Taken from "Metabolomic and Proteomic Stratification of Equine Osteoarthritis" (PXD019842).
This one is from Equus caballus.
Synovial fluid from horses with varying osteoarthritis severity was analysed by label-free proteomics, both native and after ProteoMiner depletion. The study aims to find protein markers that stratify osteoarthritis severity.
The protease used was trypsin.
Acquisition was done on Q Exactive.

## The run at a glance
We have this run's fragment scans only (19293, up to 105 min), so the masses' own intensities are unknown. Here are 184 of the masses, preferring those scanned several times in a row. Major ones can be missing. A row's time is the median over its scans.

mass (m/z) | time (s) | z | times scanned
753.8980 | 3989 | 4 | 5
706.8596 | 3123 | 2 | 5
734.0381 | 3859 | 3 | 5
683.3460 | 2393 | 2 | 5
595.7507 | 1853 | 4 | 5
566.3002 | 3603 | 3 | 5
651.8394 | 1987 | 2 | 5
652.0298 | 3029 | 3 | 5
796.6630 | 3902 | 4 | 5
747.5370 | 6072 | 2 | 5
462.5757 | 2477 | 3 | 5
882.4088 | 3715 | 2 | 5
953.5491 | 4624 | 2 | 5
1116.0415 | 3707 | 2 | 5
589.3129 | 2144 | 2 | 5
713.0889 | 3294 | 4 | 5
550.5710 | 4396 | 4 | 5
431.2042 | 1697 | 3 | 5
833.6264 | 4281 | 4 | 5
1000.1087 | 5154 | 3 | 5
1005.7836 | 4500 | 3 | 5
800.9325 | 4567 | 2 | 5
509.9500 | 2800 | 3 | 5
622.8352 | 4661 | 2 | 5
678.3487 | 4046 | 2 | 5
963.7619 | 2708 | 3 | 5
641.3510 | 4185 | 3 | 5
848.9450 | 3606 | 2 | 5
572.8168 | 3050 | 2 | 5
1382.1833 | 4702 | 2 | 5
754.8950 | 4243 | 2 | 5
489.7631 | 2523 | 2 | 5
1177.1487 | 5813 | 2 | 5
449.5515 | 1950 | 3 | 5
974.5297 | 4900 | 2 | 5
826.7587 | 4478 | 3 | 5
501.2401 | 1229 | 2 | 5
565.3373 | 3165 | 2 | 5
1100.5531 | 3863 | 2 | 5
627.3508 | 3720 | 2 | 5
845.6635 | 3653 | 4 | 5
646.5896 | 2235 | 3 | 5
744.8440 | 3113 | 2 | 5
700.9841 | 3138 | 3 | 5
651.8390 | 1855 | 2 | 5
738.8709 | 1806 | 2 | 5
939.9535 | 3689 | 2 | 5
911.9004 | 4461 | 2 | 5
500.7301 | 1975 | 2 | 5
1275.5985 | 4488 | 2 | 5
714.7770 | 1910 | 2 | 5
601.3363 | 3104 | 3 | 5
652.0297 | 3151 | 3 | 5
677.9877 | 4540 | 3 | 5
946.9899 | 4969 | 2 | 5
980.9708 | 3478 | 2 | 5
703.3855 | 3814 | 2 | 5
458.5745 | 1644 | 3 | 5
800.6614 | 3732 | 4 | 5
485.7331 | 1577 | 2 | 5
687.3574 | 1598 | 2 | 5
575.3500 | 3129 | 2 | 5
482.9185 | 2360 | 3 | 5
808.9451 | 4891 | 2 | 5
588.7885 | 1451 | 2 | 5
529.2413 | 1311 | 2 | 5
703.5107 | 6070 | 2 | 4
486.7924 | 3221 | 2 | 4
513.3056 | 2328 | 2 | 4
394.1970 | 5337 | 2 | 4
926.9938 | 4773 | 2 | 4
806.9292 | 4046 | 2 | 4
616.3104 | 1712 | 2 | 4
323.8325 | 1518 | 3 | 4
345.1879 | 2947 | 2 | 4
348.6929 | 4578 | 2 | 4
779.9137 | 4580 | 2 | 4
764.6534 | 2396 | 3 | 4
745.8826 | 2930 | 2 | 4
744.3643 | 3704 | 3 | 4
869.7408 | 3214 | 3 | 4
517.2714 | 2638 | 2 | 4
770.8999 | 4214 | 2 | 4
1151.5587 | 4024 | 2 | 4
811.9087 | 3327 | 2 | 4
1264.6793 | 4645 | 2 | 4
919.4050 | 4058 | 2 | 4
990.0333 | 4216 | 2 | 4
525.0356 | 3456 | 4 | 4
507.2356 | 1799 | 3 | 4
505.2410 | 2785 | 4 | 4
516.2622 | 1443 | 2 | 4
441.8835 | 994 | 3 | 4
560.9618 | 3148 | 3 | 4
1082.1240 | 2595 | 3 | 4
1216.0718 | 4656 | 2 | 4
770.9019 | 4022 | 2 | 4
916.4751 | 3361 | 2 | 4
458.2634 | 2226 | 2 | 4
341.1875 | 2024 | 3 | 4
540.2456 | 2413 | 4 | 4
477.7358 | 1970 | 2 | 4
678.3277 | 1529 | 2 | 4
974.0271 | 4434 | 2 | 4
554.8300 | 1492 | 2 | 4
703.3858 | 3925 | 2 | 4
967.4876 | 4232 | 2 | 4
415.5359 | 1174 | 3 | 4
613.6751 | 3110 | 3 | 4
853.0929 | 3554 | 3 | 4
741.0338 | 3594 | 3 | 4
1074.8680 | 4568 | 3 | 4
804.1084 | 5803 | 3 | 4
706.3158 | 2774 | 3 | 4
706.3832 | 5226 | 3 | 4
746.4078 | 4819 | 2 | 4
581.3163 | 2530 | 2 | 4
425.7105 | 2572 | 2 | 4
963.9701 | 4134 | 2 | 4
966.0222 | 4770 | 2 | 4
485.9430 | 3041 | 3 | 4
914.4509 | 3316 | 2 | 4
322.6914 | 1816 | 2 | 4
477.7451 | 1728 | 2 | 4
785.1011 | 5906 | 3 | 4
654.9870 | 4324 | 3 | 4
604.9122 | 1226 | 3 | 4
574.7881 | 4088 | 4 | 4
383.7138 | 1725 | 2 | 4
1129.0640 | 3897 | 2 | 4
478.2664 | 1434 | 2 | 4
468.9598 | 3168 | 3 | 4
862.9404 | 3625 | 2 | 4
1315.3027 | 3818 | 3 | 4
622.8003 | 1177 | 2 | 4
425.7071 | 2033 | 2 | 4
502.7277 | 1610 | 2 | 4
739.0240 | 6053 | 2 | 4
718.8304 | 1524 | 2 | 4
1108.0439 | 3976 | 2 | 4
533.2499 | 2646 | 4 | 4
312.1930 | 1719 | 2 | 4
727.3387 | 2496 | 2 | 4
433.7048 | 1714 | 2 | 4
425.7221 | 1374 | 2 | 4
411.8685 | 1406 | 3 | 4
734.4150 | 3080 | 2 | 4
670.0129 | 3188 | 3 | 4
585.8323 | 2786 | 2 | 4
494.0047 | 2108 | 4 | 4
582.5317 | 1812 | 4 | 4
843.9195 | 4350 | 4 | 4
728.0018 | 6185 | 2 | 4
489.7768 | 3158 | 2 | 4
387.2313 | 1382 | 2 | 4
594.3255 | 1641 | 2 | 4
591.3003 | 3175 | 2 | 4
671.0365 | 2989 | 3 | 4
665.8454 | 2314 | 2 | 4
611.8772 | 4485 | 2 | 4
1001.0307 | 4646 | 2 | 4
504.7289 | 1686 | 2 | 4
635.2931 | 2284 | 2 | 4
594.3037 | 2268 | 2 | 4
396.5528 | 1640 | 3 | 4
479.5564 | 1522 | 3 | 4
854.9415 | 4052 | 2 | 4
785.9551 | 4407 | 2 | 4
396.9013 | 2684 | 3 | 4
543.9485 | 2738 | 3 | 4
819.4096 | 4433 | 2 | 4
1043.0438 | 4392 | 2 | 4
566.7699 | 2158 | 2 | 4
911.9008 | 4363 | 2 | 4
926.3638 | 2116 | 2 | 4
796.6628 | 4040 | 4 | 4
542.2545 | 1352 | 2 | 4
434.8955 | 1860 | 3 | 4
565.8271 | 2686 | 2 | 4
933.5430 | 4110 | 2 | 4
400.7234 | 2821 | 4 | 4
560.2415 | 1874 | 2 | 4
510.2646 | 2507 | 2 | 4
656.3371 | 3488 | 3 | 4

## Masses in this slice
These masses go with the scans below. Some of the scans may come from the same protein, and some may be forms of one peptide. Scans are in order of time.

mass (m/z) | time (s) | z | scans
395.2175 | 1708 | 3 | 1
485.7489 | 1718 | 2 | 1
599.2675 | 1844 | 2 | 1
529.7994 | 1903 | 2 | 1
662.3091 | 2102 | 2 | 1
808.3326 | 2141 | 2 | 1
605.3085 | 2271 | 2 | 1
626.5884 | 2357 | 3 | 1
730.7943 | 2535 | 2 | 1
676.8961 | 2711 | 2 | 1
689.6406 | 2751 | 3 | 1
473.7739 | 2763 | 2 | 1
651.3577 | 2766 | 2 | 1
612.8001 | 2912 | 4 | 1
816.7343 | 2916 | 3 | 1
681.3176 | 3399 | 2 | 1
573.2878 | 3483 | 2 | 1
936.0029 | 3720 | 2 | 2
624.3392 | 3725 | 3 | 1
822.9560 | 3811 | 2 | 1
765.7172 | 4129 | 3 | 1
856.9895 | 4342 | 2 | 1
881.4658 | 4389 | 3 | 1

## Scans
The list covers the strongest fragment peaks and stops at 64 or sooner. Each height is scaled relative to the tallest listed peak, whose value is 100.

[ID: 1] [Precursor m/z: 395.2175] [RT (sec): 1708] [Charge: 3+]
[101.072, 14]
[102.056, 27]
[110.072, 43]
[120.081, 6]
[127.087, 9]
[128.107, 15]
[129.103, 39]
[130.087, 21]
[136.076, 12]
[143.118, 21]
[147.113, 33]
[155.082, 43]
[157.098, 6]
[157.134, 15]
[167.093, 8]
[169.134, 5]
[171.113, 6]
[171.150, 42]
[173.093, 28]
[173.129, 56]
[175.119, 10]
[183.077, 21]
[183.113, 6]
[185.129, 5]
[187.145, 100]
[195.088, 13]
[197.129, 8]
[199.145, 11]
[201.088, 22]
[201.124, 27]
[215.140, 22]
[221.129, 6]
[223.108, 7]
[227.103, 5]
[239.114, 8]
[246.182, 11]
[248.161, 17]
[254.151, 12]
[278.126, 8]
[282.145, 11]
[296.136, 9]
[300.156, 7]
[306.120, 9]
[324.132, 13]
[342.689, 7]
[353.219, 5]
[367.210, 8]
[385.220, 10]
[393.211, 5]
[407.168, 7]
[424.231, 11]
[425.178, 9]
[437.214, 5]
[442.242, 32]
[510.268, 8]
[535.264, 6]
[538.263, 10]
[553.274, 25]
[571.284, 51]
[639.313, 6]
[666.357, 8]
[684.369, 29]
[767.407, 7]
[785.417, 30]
Sequence: EAVVTLEGHTK
Conf.: confident
Ion assignments: 102.06 a1, 110.07 immonium H, 129.10 y1-H2O, 130.09 y1-NH3, 143.12 internal-AV-CO, 147.11 y1, 167.09 internal-GH-CO, 171.11 internal-AV, 171.15 internal-VV-CO, 173.09 a2, 173.13 internal-VT-CO, 183.08 b2-H2O, 183.11 internal-VT-H2O, 187.15 internal-TL-CO, 195.09 internal-GH, 197.13 internal-TL-H2O, 199.15 internal-VV, 201.09 b2, 201.12 internal-VT, 215.14 internal-TL, 239.11 internal-HT, 248.16 y2, 278.13 internal-GHT-H2O, 282.15 b3-H2O, 296.14 internal-GHT, 300.16 b3, 306.12 internal-EGH-H2O, 324.13 internal-EGH, 342.69 y6(2+), 367.21 y3-H2O, 385.22 y3, 393.21 y7(2+), 424.23 y4-H2O, 425.18 internal-EGHT, 437.21 internal-LEGH, 442.24 y4, 553.27 y5-H2O, 571.28 y5, 666.36 y6-H2O, 684.37 y6, 767.41 y7-H2O, 785.42 y7

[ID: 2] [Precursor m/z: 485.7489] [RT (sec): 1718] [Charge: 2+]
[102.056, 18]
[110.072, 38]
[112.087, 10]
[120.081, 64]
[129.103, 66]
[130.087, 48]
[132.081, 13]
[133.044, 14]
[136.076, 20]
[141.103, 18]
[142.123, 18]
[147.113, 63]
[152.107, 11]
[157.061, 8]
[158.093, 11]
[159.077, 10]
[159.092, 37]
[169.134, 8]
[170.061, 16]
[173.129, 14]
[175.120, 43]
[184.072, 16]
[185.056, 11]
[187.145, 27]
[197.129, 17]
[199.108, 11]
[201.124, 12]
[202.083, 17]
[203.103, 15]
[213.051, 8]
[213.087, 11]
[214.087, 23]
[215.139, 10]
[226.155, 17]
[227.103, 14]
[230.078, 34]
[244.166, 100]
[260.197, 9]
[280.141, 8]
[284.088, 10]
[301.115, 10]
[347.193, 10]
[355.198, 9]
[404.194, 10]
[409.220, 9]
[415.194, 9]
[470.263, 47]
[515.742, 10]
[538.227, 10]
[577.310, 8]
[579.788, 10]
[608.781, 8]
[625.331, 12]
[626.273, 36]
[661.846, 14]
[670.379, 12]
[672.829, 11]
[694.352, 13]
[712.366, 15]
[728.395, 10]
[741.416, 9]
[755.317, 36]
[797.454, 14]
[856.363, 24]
Sequence: NDASLPEPK
Conf.: confident
Ion assignments: 102.06 immonium E, 129.10 y1-H2O, 130.09 y1-NH3, 147.11 y1, 202.08 a2, 213.05 b2-NH3, 226.16 y2-H2O, 230.08 b2, 244.17 y2, 284.09 b3-NH3, 301.12 b3, 355.20 y3-H2O, 470.26 y4, 670.38 y6, 741.42 y7

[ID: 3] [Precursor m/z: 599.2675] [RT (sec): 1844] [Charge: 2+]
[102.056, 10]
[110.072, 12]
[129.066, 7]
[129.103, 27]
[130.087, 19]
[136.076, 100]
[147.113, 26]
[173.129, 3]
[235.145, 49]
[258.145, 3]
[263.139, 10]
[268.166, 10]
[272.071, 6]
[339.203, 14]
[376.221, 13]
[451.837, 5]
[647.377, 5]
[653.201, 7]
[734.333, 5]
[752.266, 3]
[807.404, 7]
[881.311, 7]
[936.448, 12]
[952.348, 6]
Sequence: C[Pyro-carbamidomethyl]GAEDHVEAVK
Conf.: leaning
Ion assignments: 102.06 immonium E, 110.07 immonium H, 129.10 y1-H2O, 130.09 y1-NH3, 147.11 y1, 272.07 b3, 653.20 b6, 752.27 b7, 881.31 b8, 952.35 b9

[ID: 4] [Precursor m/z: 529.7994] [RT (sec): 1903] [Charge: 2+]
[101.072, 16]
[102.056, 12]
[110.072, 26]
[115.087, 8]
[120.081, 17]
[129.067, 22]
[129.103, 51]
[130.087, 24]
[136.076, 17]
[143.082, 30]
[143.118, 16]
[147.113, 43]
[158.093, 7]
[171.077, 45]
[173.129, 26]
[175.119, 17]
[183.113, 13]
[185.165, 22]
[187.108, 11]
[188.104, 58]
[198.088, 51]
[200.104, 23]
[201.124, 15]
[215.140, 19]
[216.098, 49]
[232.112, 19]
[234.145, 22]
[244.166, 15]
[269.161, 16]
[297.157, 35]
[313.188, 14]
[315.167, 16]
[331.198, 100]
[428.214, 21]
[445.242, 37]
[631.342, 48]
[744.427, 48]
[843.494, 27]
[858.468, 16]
Sequence: NTVISVNPSK
Conf.: confident
Ion assignments: 129.10 y1-H2O, 130.09 y1-NH3, 147.11 y1, 173.13 internal-TV-CO, 183.11 internal-TV-H2O, 187.11 internal-SV, 188.10 a2, 198.09 b2-H2O, 201.12 internal-TV, 216.10 b2, 234.15 y2, 297.16 b3-H2O, 313.19 y3-H2O, 315.17 b3, 331.20 y3, 428.21 y4-NH3, 445.24 y4, 631.34 y6, 744.43 y7, 843.49 y8

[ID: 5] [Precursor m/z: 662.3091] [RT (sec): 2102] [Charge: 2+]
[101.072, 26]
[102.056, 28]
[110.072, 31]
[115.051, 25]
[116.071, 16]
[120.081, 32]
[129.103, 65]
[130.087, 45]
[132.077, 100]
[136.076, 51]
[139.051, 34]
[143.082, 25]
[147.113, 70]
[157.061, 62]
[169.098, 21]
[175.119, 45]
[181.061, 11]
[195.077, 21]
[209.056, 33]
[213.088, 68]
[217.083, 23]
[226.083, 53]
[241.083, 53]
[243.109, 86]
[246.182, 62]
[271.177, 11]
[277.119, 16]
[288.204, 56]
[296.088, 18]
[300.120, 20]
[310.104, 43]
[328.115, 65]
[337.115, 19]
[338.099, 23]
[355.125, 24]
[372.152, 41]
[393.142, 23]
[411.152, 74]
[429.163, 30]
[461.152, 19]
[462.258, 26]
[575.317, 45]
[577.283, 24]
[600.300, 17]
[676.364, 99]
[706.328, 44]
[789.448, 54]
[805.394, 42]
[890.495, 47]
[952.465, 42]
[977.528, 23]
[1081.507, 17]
Sequence: NQEFVEDTDVK
Conf.: confident
Ion assignments: 101.07 immonium Q, 102.06 immonium E, 120.08 immonium F, 129.10 y1-H2O, 130.09 y1-NH3, 147.11 y1, 226.08 b2-NH3, 243.11 b2, 246.18 y2, 355.13 b3-NH3, 372.15 b3, 461.15 internal-EDTD, 462.26 y4, 577.28 y5, 706.33 y6, 805.39 y7, 952.47 y8, 1081.51 y9

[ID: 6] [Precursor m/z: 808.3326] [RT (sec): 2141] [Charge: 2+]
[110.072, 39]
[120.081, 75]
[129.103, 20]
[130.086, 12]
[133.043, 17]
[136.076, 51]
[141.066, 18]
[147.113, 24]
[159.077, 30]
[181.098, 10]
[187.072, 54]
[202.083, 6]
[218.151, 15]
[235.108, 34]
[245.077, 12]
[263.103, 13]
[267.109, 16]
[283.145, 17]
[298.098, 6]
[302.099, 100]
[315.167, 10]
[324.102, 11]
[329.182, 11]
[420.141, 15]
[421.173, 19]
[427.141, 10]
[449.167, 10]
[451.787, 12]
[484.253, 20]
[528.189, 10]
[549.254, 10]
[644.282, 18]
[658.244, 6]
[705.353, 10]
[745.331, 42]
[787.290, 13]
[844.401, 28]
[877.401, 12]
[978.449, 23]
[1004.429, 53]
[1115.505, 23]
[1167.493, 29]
Sequence: GEDFYC[Carbamidomethyl]VTC[Carbamidomethyl]HEAK
Conf.: confident
Ion assignments: 110.07 immonium H, 120.08 immonium F, 129.10 y1-H2O, 130.09 y1-NH3, 133.04 immonium C(cam), 136.08 immonium Y, 147.11 y1, 159.08 a2, 187.07 b2, 218.15 y2, 235.11 internal-DF-CO, 245.08 internal-ED, 263.10 internal-DF, 267.11 internal-HE, 298.10 internal-C[Carbamidomethyl]H, 302.10 b3, 324.10 internal-YC[Carbamidomethyl], 329.18 y3-H2O, 421.17 a4, 427.14 internal-C[Carbamidomethyl]HE, 449.17 b4, 484.25 y4, 528.19 internal-TC[Carbamidomethyl]HE, 644.28 y5, 745.33 y6, 844.40 y7, 1004.43 y8, 1167.49 y9
Likely co-fragmented peptide: NSLWHTGDTSDQVR, 2+, precursor 808.38. Ions: 202.08 b2, 315.17 b3, 705.35 y6, 877.40 y8, 978.45 y9, 1115.51 y10

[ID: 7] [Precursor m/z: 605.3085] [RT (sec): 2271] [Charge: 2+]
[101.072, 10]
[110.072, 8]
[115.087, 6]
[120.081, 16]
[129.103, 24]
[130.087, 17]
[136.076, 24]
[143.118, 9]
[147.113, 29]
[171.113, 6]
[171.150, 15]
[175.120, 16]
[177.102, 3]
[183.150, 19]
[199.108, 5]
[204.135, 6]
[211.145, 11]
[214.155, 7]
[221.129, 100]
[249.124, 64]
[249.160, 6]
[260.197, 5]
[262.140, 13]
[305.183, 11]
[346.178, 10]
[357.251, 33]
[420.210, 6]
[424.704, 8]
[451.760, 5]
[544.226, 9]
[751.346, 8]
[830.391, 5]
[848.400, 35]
Sequence: TFIPTTEDTGK
Conf.: confident
Ion assignments: 120.08 immonium F, 129.10 y1-H2O, 130.09 y1-NH3, 147.11 y1, 171.11 internal-PT-CO, 183.15 internal-IP-CO, 199.11 internal-PT, 204.14 y2, 211.15 internal-IP, 221.13 a2, 249.12 b2, 305.18 y3, 420.21 y4, 424.70 y8(2+), 544.23 internal-PTTED, 751.35 y7, 830.39 y8-H2O, 848.40 y8

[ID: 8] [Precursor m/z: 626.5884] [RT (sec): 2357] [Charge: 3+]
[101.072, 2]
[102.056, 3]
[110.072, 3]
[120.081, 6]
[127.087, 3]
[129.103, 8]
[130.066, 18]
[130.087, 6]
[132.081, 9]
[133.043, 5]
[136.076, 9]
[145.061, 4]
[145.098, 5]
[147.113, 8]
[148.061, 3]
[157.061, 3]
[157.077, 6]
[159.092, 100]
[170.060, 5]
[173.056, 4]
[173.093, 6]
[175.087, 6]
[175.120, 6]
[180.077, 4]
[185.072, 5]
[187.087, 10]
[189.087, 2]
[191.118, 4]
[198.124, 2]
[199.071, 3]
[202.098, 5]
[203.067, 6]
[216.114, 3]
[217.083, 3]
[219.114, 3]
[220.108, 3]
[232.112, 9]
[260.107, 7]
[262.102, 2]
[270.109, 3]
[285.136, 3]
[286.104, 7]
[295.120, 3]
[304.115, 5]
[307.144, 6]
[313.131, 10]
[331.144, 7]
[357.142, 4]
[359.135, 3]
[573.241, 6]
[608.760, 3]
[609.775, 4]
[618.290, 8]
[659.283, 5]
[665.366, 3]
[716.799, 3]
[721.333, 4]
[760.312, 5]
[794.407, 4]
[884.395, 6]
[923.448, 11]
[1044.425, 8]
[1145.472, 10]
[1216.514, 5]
Sequence: DGWSDTATC[Carbamidomethyl]YEREC[Carbamidomethyl]K
Conf.: confident
Ion assignments: 102.06 immonium E, 129.10 y1-H2O, 130.09 y1-NH3, 133.04 immonium C(cam), 136.08 immonium Y, 145.06 a2, 145.10 internal-TA-CO, 147.11 y1, 159.09 immonium W, 173.06 b2, 173.09 internal-TA, 189.09 internal-DT-CO, 199.07 internal-DT-H2O, 203.07 internal-SD, 217.08 internal-DT, 286.10 internal-SDT-H2O, 304.12 internal-SDT, 307.14 y2, 331.14 a3, 359.14 b3, 573.24 y8(2+), 608.76 y9(2+), 659.28 y10(2+), 716.80 y11(2+), 721.33 y5, 760.31 y12(2+), 884.40 y6, 1044.43 y7, 1145.47 y8, 1216.51 y9

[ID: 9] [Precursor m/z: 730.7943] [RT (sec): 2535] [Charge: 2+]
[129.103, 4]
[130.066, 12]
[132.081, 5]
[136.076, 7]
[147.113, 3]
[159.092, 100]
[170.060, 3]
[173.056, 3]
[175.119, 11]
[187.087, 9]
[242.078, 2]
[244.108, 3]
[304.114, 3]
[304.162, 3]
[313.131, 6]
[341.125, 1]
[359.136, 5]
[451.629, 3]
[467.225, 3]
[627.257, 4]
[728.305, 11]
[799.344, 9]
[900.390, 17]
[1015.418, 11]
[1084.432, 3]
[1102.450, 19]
Relative to scan 8, the neutral mass is about 417.17 Da lighter. The peaks in common include that scan's b2 and b3. Shifted by that mass: that scan's y5 to 304.16 (y2 here), y6 to 467.23 (y3 here), y7 to 627.26 (y4 here), y8 to 728.31 (y5 here), y9 to 799.34 (y6 here).
Sequence: DGWSDTATC[Carbamidomethyl]YER
Conf.: confident
Ion assignments: 136.08 immonium Y, 159.09 immonium W, 173.06 b2, 175.12 y1, 244.11 internal-GW, 304.11 internal-SDT, 304.16 y2, 341.13 b3-H2O, 359.14 b3, 467.23 y3, 627.26 y4, 728.31 y5, 799.34 y6, 900.39 y7, 1015.42 y8, 1084.43 y9-H2O, 1102.45 y9

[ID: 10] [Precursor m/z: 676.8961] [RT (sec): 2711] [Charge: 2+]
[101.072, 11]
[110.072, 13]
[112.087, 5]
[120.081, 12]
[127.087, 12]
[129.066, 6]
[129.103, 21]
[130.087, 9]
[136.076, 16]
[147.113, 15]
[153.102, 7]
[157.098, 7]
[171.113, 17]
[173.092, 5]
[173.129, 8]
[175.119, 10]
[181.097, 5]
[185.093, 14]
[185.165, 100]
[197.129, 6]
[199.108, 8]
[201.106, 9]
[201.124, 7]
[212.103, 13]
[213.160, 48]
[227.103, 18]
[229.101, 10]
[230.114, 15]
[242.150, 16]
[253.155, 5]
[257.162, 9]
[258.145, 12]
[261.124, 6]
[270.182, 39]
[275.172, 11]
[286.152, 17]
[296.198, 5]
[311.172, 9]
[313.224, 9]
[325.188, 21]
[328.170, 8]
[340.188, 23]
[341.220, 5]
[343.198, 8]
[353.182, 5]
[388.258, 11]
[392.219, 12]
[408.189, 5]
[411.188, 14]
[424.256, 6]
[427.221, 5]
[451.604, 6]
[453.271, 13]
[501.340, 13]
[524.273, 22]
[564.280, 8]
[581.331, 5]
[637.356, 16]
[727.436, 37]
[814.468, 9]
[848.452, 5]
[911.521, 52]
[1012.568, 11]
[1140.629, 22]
Sequence: VLGATPSPELIQK
Conf.: confident
Ion assignments: 101.07 immonium Q, 129.07 internal-GA, 129.10 y1-H2O, 130.09 y1-NH3, 147.11 y1, 157.10 internal-PS-CO, 171.11 internal-LG, 173.09 internal-AT, 181.10 internal-TP-H2O, 185.09 internal-PS, 185.17 a2, 199.11 internal-TP, 212.10 internal-GAT-H2O, 213.16 b2, 227.10 internal-PE, 230.11 internal-GAT, 242.15 internal-IQ, 257.16 y2-H2O, 258.15 y2-NH3, 270.18 b3, 275.17 y2, 313.22 a4, 340.19 internal-PEL, 341.22 b4, 343.20 internal-LGAT, 388.26 y3, 411.19 internal-PSPE, 424.26 b5-H2O, 427.22 internal-SPEL, 453.27 internal-PELI, 501.34 y4, 524.27 internal-PSPEL, 581.33 internal-PELIQ, 637.36 internal-PSPELI, 727.44 y6, 814.47 y7, 911.52 y8, 1012.57 y9, 1140.63 y11

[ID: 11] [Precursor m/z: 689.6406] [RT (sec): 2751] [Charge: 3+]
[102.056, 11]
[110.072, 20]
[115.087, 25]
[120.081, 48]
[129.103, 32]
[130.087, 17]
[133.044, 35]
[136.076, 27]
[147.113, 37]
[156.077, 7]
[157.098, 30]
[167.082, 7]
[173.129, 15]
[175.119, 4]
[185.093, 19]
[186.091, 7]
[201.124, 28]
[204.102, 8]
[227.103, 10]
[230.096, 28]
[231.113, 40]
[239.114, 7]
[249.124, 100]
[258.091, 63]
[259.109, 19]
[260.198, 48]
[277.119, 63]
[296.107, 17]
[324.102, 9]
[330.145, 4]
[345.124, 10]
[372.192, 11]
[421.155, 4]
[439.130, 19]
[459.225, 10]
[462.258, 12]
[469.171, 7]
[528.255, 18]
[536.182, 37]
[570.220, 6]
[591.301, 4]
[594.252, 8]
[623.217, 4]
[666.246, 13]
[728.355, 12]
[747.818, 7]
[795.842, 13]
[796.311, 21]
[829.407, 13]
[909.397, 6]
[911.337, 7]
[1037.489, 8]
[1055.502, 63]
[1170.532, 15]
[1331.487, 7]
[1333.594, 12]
Sequence: EFISPC[Carbamidomethyl]YDPETHESDLK
Conf.: confident
Ion assignments: 102.06 a1, 110.07 immonium H, 120.08 immonium F, 129.10 y1-H2O, 130.09 y1-NH3, 133.04 immonium C(cam), 136.08 immonium Y, 147.11 y1, 157.10 internal-SP-CO, 167.08 internal-SP-H2O, 173.13 internal-IS-CO, 185.09 internal-SP, 201.12 internal-IS, 227.10 internal-PE, 230.10 internal-PC[Carbamidomethyl]-CO, 239.11 internal-TH, 249.12 a2, 258.09 internal-PC[Carbamidomethyl], 259.11 b2-H2O, 260.20 y2, 277.12 b2, 296.11 internal-C[Carbamidomethyl]Y-CO, 324.10 internal-C[Carbamidomethyl]Y, 345.12 internal-SPC[Carbamidomethyl], 372.19 b3-H2O, 421.16 internal-PC[Carbamidomethyl]Y, 439.13 internal-C[Carbamidomethyl]YD, 459.23 b4-H2O, 462.26 y4, 469.17 internal-HESD, 528.26 y9(2+), 536.18 internal-PC[Carbamidomethyl]YD, 591.30 y5, 594.25 internal-PETHE, 728.36 y6, 795.84 y13(2+), 829.41 y7, 1037.49 y9-H2O, 1055.50 y9, 1170.53 y10, 1333.59 y11

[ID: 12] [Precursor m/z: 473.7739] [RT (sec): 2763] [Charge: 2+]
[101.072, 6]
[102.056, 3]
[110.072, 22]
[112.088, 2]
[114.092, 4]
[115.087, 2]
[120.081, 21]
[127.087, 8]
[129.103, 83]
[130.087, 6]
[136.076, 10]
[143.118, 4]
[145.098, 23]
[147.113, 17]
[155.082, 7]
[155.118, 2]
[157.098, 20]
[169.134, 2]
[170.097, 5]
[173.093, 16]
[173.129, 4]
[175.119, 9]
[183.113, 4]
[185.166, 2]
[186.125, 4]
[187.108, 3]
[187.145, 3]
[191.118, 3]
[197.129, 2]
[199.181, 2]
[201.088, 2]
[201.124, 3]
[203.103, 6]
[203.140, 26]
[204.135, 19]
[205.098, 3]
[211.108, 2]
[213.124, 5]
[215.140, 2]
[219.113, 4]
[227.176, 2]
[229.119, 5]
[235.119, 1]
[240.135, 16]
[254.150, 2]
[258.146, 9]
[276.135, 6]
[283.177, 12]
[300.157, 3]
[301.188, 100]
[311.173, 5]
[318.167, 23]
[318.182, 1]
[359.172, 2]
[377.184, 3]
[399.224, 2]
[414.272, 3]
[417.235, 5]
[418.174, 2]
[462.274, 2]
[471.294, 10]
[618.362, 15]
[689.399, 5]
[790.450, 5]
Sequence: GVTAFGLPGK
Conf.: confident
Ion assignments: 120.08 immonium F, 127.09 internal-PG-CO, 129.10 a2, 130.09 y1-NH3, 145.10 internal-TA-CO, 147.11 y1, 155.08 internal-PG, 157.10 b2, 173.09 internal-TA, 173.13 internal-VT-CO, 183.11 internal-VT-H2O, 186.13 y2-H2O, 187.11 y2-NH3, 191.12 internal-AF-CO, 201.12 internal-VT, 204.14 y2, 205.10 internal-FG, 219.11 internal-AF, 240.14 b3-H2O, 258.15 b3, 276.14 internal-AFG, 283.18 y3-H2O, 301.19 y3, 311.17 b4-H2O, 318.18 internal-FGL, 377.18 internal-TAFG, 414.27 y4, 471.29 y5, 618.36 y6, 689.40 y7, 790.45 y8

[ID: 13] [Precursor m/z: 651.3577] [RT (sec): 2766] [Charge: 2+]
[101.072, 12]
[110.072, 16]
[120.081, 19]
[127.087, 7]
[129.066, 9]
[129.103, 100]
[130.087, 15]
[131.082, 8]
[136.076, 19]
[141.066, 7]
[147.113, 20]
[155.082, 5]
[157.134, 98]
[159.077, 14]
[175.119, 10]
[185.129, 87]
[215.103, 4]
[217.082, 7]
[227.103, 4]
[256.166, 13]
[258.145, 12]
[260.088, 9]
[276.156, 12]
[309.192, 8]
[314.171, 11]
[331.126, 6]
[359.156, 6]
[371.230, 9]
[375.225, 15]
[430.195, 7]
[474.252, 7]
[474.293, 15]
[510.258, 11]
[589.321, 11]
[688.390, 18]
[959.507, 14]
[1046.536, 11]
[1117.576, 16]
Sequence: ALASGDVVDVVEK
Conf.: fairly confident
Ion assignments: 129.10 y1-H2O, 130.09 y1-NH3, 131.08 internal-AS-CO, 141.07 internal-AS-H2O, 147.11 y1, 157.13 a2, 159.08 internal-AS, 185.13 b2, 215.10 internal-DV, 256.17 b3, 258.15 y2-H2O, 260.09 internal-SGD, 276.16 y2, 314.17 internal-DVV, 331.13 internal-ASGD, 359.16 internal-SGDV, 375.23 y3, 474.29 y4, 589.32 y5, 688.39 y6, 959.51 y9, 1046.54 y10, 1117.58 y11

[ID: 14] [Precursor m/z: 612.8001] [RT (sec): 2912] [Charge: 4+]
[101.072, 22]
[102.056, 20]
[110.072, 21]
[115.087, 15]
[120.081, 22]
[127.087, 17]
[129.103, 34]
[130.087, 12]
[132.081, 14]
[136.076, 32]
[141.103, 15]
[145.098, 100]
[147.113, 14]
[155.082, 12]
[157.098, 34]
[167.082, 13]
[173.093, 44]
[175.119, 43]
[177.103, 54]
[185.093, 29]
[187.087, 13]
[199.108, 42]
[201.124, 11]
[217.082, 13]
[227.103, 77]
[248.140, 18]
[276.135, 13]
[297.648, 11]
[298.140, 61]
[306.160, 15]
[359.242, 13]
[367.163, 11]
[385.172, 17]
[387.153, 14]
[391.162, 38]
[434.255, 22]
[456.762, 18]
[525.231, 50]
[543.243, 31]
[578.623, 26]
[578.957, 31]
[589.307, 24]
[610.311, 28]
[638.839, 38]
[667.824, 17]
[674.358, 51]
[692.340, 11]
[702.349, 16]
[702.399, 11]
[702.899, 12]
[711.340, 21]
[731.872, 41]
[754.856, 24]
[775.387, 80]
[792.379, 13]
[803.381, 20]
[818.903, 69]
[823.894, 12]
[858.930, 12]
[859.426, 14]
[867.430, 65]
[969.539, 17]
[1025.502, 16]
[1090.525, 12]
Sequence: TAPEASGTPSSDAVSRLEEEMRK
Conf.: confident
Ion assignments: 102.06 immonium E, 129.10 y1-H2O, 130.09 y1-NH3, 145.10 a2, 147.11 y1, 155.08 b2-H2O, 173.09 b2, 298.14 internal-APE, 385.17 internal-PEAS, 387.15 internal-PSSD, 434.26 y3, 543.24 internal-PEASGT, 578.62 y15(3+), 578.96 y15(3+) M+1, 589.31 y9(2+), 638.84 y10(2+), 674.36 y11(2+), 692.34 y5, 731.87 y12(2+), 775.39 y13(2+), 803.38 y6-H2O, 818.90 y14(2+), 867.43 y15(2+), 1025.50 y19(2+)

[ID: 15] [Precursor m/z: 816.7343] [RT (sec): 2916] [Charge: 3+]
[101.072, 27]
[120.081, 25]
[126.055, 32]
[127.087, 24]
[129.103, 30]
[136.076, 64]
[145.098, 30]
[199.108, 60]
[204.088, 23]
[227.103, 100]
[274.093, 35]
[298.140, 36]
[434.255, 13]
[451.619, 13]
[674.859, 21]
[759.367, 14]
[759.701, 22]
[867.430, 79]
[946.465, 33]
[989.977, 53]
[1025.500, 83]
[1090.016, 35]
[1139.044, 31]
Same neutral mass as scan 14, in a different charge state and at about the same time. Shared peaks include that scan's y3, y15(2+) and y19(2+).
Sequence: TAPEASGTPSSDAVSRLEEEMRK
Conf.: fairly confident
Ion assignments: 129.10 y1-H2O, 145.10 a2, 298.14 internal-APE, 434.26 y3, 759.37 y21(3+), 759.70 y21(3+) M+1, 867.43 y15(2+), 946.47 y17(2+), 989.98 y18(2+), 1025.50 y19(2+), 1090.02 y20(2+)

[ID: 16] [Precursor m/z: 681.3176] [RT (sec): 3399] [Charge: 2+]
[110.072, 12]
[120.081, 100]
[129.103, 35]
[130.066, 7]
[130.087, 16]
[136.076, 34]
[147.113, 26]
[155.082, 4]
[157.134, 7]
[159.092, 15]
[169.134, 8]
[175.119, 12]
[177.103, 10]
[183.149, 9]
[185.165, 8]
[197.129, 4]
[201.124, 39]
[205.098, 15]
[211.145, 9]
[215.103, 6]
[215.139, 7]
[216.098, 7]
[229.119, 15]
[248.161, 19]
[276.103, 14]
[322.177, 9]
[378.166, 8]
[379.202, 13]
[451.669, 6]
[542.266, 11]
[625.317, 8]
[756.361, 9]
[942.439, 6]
Sequence: FGTNWDVYMTK
Conf.: confident
Ion assignments: 120.08 immonium F, 129.10 y1-H2O, 130.09 y1-NH3, 136.08 immonium Y, 147.11 y1, 159.09 immonium W, 177.10 a2, 205.10 b2, 215.10 internal-DV, 216.10 internal-TN, 248.16 y2, 378.17 internal-DVY, 379.20 y3, 542.27 y4, 756.36 y6, 942.44 y7

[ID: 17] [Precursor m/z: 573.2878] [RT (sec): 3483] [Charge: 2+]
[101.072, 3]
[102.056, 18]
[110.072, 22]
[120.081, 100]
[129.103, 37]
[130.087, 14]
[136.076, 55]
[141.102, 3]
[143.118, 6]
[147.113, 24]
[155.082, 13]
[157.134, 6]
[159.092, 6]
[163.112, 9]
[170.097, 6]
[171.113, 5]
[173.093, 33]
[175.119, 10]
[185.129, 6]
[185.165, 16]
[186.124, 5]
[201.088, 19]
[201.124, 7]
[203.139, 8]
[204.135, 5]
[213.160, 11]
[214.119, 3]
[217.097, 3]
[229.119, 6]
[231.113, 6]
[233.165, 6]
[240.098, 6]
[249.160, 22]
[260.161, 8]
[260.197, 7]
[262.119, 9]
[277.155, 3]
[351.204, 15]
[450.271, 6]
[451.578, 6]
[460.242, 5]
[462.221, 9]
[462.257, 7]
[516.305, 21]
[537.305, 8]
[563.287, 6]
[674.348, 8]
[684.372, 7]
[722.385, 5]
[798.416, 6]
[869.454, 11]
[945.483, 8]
Sequence: AEFNFSVGFK
Conf.: confident
Ion assignments: 102.06 immonium E, 120.08 immonium F, 129.10 y1-H2O, 130.09 y1-NH3, 147.11 y1, 173.09 a2, 201.09 b2, 277.16 y2-NH3, 351.20 y3, 450.27 y4, 537.31 y5, 684.37 y6, 798.42 y7, 945.48 y8

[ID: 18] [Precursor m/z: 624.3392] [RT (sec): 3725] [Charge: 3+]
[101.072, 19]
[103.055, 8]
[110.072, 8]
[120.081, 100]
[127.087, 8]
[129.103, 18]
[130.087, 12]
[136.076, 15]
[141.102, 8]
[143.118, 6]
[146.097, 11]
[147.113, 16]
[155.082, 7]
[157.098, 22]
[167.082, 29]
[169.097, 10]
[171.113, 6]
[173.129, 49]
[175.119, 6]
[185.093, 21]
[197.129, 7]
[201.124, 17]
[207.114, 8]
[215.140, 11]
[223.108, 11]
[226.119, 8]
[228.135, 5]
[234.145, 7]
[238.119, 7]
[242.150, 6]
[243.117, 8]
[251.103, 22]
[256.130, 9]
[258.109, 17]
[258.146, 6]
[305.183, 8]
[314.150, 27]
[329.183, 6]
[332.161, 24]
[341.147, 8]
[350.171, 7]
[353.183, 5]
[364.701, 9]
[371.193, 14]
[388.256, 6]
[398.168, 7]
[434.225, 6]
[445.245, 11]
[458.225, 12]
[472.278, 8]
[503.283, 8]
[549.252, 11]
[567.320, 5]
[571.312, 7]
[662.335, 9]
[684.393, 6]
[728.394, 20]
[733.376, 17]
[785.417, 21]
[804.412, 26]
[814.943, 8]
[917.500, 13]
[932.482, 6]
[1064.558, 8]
Sequence: TVQELLPASFGPQDLQK
Conf.: confident
Ion assignments: 101.07 immonium Q, 120.08 immonium F, 129.10 y1-H2O, 130.09 y1-NH3, 147.11 y1, 173.13 a2, 201.12 b2, 238.12 internal-PAS-H2O, 256.13 internal-PAS, 258.15 y2-NH3, 329.18 b3, 341.15 internal-PQD, 353.18 internal-QEL-H2O, 364.70 y6(2+), 371.19 internal-QEL, 388.26 y3, 398.17 internal-GPQD, 458.23 b4, 503.28 y4, 571.31 b5, 684.39 b6, 728.39 y6, 785.42 y7, 932.48 y8

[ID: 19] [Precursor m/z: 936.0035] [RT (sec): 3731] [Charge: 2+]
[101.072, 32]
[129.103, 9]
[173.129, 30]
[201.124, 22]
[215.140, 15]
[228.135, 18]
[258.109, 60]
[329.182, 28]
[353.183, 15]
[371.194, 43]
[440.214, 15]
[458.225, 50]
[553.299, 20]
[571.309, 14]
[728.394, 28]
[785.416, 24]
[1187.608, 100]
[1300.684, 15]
The same neutral mass as scan 18, at another charge and at about the same time. Shared peaks include scan 18's b2, b3, b4, b5, y6 and y7.
Sequence: TVQELLPASFGPQDLQK
Conf.: fairly confident
Ion assignments: 101.07 immonium Q, 129.10 y1-H2O, 173.13 a2, 201.12 b2, 228.14 internal-VQ, 258.11 internal-QE, 329.18 b3, 353.18 internal-QEL-H2O, 371.19 internal-QEL, 440.21 b4-H2O, 458.23 b4, 553.30 b5-H2O, 571.31 b5, 728.39 y6, 785.42 y7, 1187.61 y11, 1300.68 y12

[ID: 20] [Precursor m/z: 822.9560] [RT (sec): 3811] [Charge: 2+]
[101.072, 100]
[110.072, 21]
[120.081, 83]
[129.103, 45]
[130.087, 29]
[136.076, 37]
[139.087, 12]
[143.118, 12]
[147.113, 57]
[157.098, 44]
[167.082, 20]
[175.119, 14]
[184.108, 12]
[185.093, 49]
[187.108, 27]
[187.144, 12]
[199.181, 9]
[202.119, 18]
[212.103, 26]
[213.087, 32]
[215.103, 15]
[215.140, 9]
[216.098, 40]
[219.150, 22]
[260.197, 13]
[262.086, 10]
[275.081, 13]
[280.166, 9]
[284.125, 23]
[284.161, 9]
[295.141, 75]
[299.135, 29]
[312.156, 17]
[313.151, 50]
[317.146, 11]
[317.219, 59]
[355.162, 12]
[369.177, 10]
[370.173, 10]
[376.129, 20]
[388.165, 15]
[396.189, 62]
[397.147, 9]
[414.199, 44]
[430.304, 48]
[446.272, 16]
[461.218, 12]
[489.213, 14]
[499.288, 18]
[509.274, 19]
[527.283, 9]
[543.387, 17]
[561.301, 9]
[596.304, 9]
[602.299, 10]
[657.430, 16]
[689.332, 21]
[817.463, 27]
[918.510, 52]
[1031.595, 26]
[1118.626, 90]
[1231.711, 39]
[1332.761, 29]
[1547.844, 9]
Sequence: no peptide assigned

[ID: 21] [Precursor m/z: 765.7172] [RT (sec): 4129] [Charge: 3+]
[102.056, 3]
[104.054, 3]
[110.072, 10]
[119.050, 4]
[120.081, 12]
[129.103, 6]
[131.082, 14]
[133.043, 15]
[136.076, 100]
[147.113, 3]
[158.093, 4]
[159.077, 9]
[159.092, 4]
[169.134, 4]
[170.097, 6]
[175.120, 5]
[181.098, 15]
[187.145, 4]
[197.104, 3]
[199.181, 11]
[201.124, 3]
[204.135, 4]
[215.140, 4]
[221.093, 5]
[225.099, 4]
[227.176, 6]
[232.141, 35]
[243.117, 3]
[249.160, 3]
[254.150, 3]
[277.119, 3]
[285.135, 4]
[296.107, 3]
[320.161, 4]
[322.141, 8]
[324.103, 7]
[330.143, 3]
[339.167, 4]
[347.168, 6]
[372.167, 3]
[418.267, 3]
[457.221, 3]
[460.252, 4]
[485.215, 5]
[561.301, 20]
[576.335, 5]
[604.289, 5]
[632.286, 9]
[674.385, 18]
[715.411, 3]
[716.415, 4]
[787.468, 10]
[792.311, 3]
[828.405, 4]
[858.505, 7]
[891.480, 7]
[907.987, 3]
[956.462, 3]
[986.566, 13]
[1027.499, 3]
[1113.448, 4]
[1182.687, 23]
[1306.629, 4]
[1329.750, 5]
Sequence: SAYC[Carbamidomethyl]PYSHFPVGAALLTLDGR
Conf.: confident
Ion assignments: 110.07 immonium H, 120.08 immonium F, 131.08 a2, 133.04 immonium C(cam), 136.08 immonium Y, 158.09 y1-NH3, 159.08 b2, 175.12 y1, 187.15 internal-LT-CO, 197.10 internal-SH-CO, 199.18 internal-LL-CO, 215.14 internal-LT, 225.10 internal-SH, 227.18 internal-LL, 232.14 y2, 254.15 internal-PVG, 285.14 internal-HF, 296.11 internal-YC[Carbamidomethyl]-CO, 322.14 b3, 324.10 internal-YC[Carbamidomethyl], 330.14 y3-NH3, 347.17 y3, 372.17 internal-SHF, 460.25 y4, 485.22 internal-PYSH, 561.30 y5, 632.29 internal-PYSHF, 674.39 y6, 787.47 y7, 858.51 y8, 986.57 y10, 1113.45 b9, 1182.69 y12, 1329.75 y13

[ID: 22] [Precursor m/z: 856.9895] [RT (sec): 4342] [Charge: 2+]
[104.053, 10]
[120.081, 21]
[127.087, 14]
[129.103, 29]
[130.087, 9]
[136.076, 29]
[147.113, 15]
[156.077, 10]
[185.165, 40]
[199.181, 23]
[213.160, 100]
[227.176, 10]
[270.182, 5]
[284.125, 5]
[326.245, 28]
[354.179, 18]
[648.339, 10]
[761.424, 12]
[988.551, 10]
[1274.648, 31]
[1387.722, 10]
Sequence: VLILGGGDGGILC[Carbamidomethyl]EIVK
Conf.: fairly confident
Ion assignments: 129.10 y1-H2O, 130.09 y1-NH3, 147.11 y1, 185.17 a2, 199.18 internal-LI-CO, 213.16 b2, 227.18 internal-LI, 326.25 b3, 648.34 y5, 761.42 y6, 988.55 y9, 1274.65 y13, 1387.72 y14

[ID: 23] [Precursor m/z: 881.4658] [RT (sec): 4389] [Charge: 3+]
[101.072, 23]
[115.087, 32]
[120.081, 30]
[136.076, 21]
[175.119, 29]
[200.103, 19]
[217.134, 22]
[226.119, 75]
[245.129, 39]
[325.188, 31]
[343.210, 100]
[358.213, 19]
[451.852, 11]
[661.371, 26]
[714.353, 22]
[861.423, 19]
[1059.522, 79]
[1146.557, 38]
Sequence: PFIFGVGAAQAPQVLSPTFGAQDPAR
Conf.: fairly confident
Ion assignments: 101.07 immonium Q, 120.08 immonium F, 175.12 y1, 200.10 internal-AQ, 217.13 a2, 226.12 internal-PQ, 245.13 b2, 325.19 internal-PQV, 343.21 y3, 358.21 b3, 661.37 b6, 714.35 y7, 861.42 y8, 1059.52 y10, 1146.56 y11

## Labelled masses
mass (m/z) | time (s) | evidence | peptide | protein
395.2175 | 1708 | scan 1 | EAVVTLEGHTK | CORO1A
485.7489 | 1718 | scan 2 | NDASLPEPK | NARS1
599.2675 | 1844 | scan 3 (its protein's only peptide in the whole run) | C[Pyro-carbamidomethyl]GAEDHVEAVK (uncertain) | AARSD1, if the peptide is right (rests on one peptide)
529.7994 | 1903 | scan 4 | NTVISVNPSK | VCAM1
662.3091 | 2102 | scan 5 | NQEFVEDTDVK | VCAM1
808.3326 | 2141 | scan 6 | GEDFYC[Carbamidomethyl]VTC[Carbamidomethyl]HEAK | FHL1
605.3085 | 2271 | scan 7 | TFIPTTEDTGK | VCAM1
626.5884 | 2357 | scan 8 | DGWSDTATC[Carbamidomethyl]YEREC[Carbamidomethyl]K | CFH
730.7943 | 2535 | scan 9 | DGWSDTATC[Carbamidomethyl]YER | CFH
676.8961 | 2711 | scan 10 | VLGATPSPELIQK | NPEPPS
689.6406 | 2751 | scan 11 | EFISPC[Carbamidomethyl]YDPETHESDLK | GZMA
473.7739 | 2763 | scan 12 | GVTAFGLPGK | GZMA
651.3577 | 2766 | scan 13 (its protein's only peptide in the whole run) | ALASGDVVDVVEK | NCF1 (rests on one peptide)
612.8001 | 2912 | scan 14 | TAPEASGTPSSDAVSRLEEEMRK | CORO1A
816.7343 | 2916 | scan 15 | TAPEASGTPSSDAVSRLEEEMRK | CORO1A
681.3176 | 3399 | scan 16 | FGTNWDVYMTK | Cytidine deaminase (A0A9L0TJZ7)
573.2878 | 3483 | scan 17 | AEFNFSVGFK | APBB1IP
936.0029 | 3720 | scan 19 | TVQELLPASFGPQDLQK | Cytidine deaminase (A0A9L0TJZ7)
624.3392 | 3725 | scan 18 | TVQELLPASFGPQDLQK | Cytidine deaminase (A0A9L0TJZ7)
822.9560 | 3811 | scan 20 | no label | -
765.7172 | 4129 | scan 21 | SAYC[Carbamidomethyl]PYSHFPVGAALLTLDGR | Cytidine deaminase (A0A9L0TJZ7)
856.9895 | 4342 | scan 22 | VLILGGGDGGILC[Carbamidomethyl]EIVK | SMS
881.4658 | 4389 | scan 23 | PFIFGVGAAQAPQVLSPTFGAQDPAR | SCRN2

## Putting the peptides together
- Scans 1, 14 and 15: 2 peptides of Coronin (CORO1A, F6Q6X3). These scans cover residues 122-132 and 382-404 of its 426 residues.
- Scans 4, 5 and 7: 3 peptides of Vascular cell adhesion protein 1 (VCAM1, F6WUE0). These scans cover residues 201-211, 265-274 and 509-519 of its 779 residues.
- Scans 8 and 9: 2 peptides of Complement factor H (CFH, F7E3H8). These scans cover residues 564-578 of its 1192 residues.
- Scans 11 and 12: 2 peptides of Granzyme A (GZMA, F6TIE2). These scans cover residues 159-175 and 283-292 of its 321 residues.
- Scans 16, 18, 19 and 21: 3 peptides of Cytidine deaminase (A0A9L0TJZ7). These scans cover residues 28-48, 109-119 and 128-144 of its 146 residues.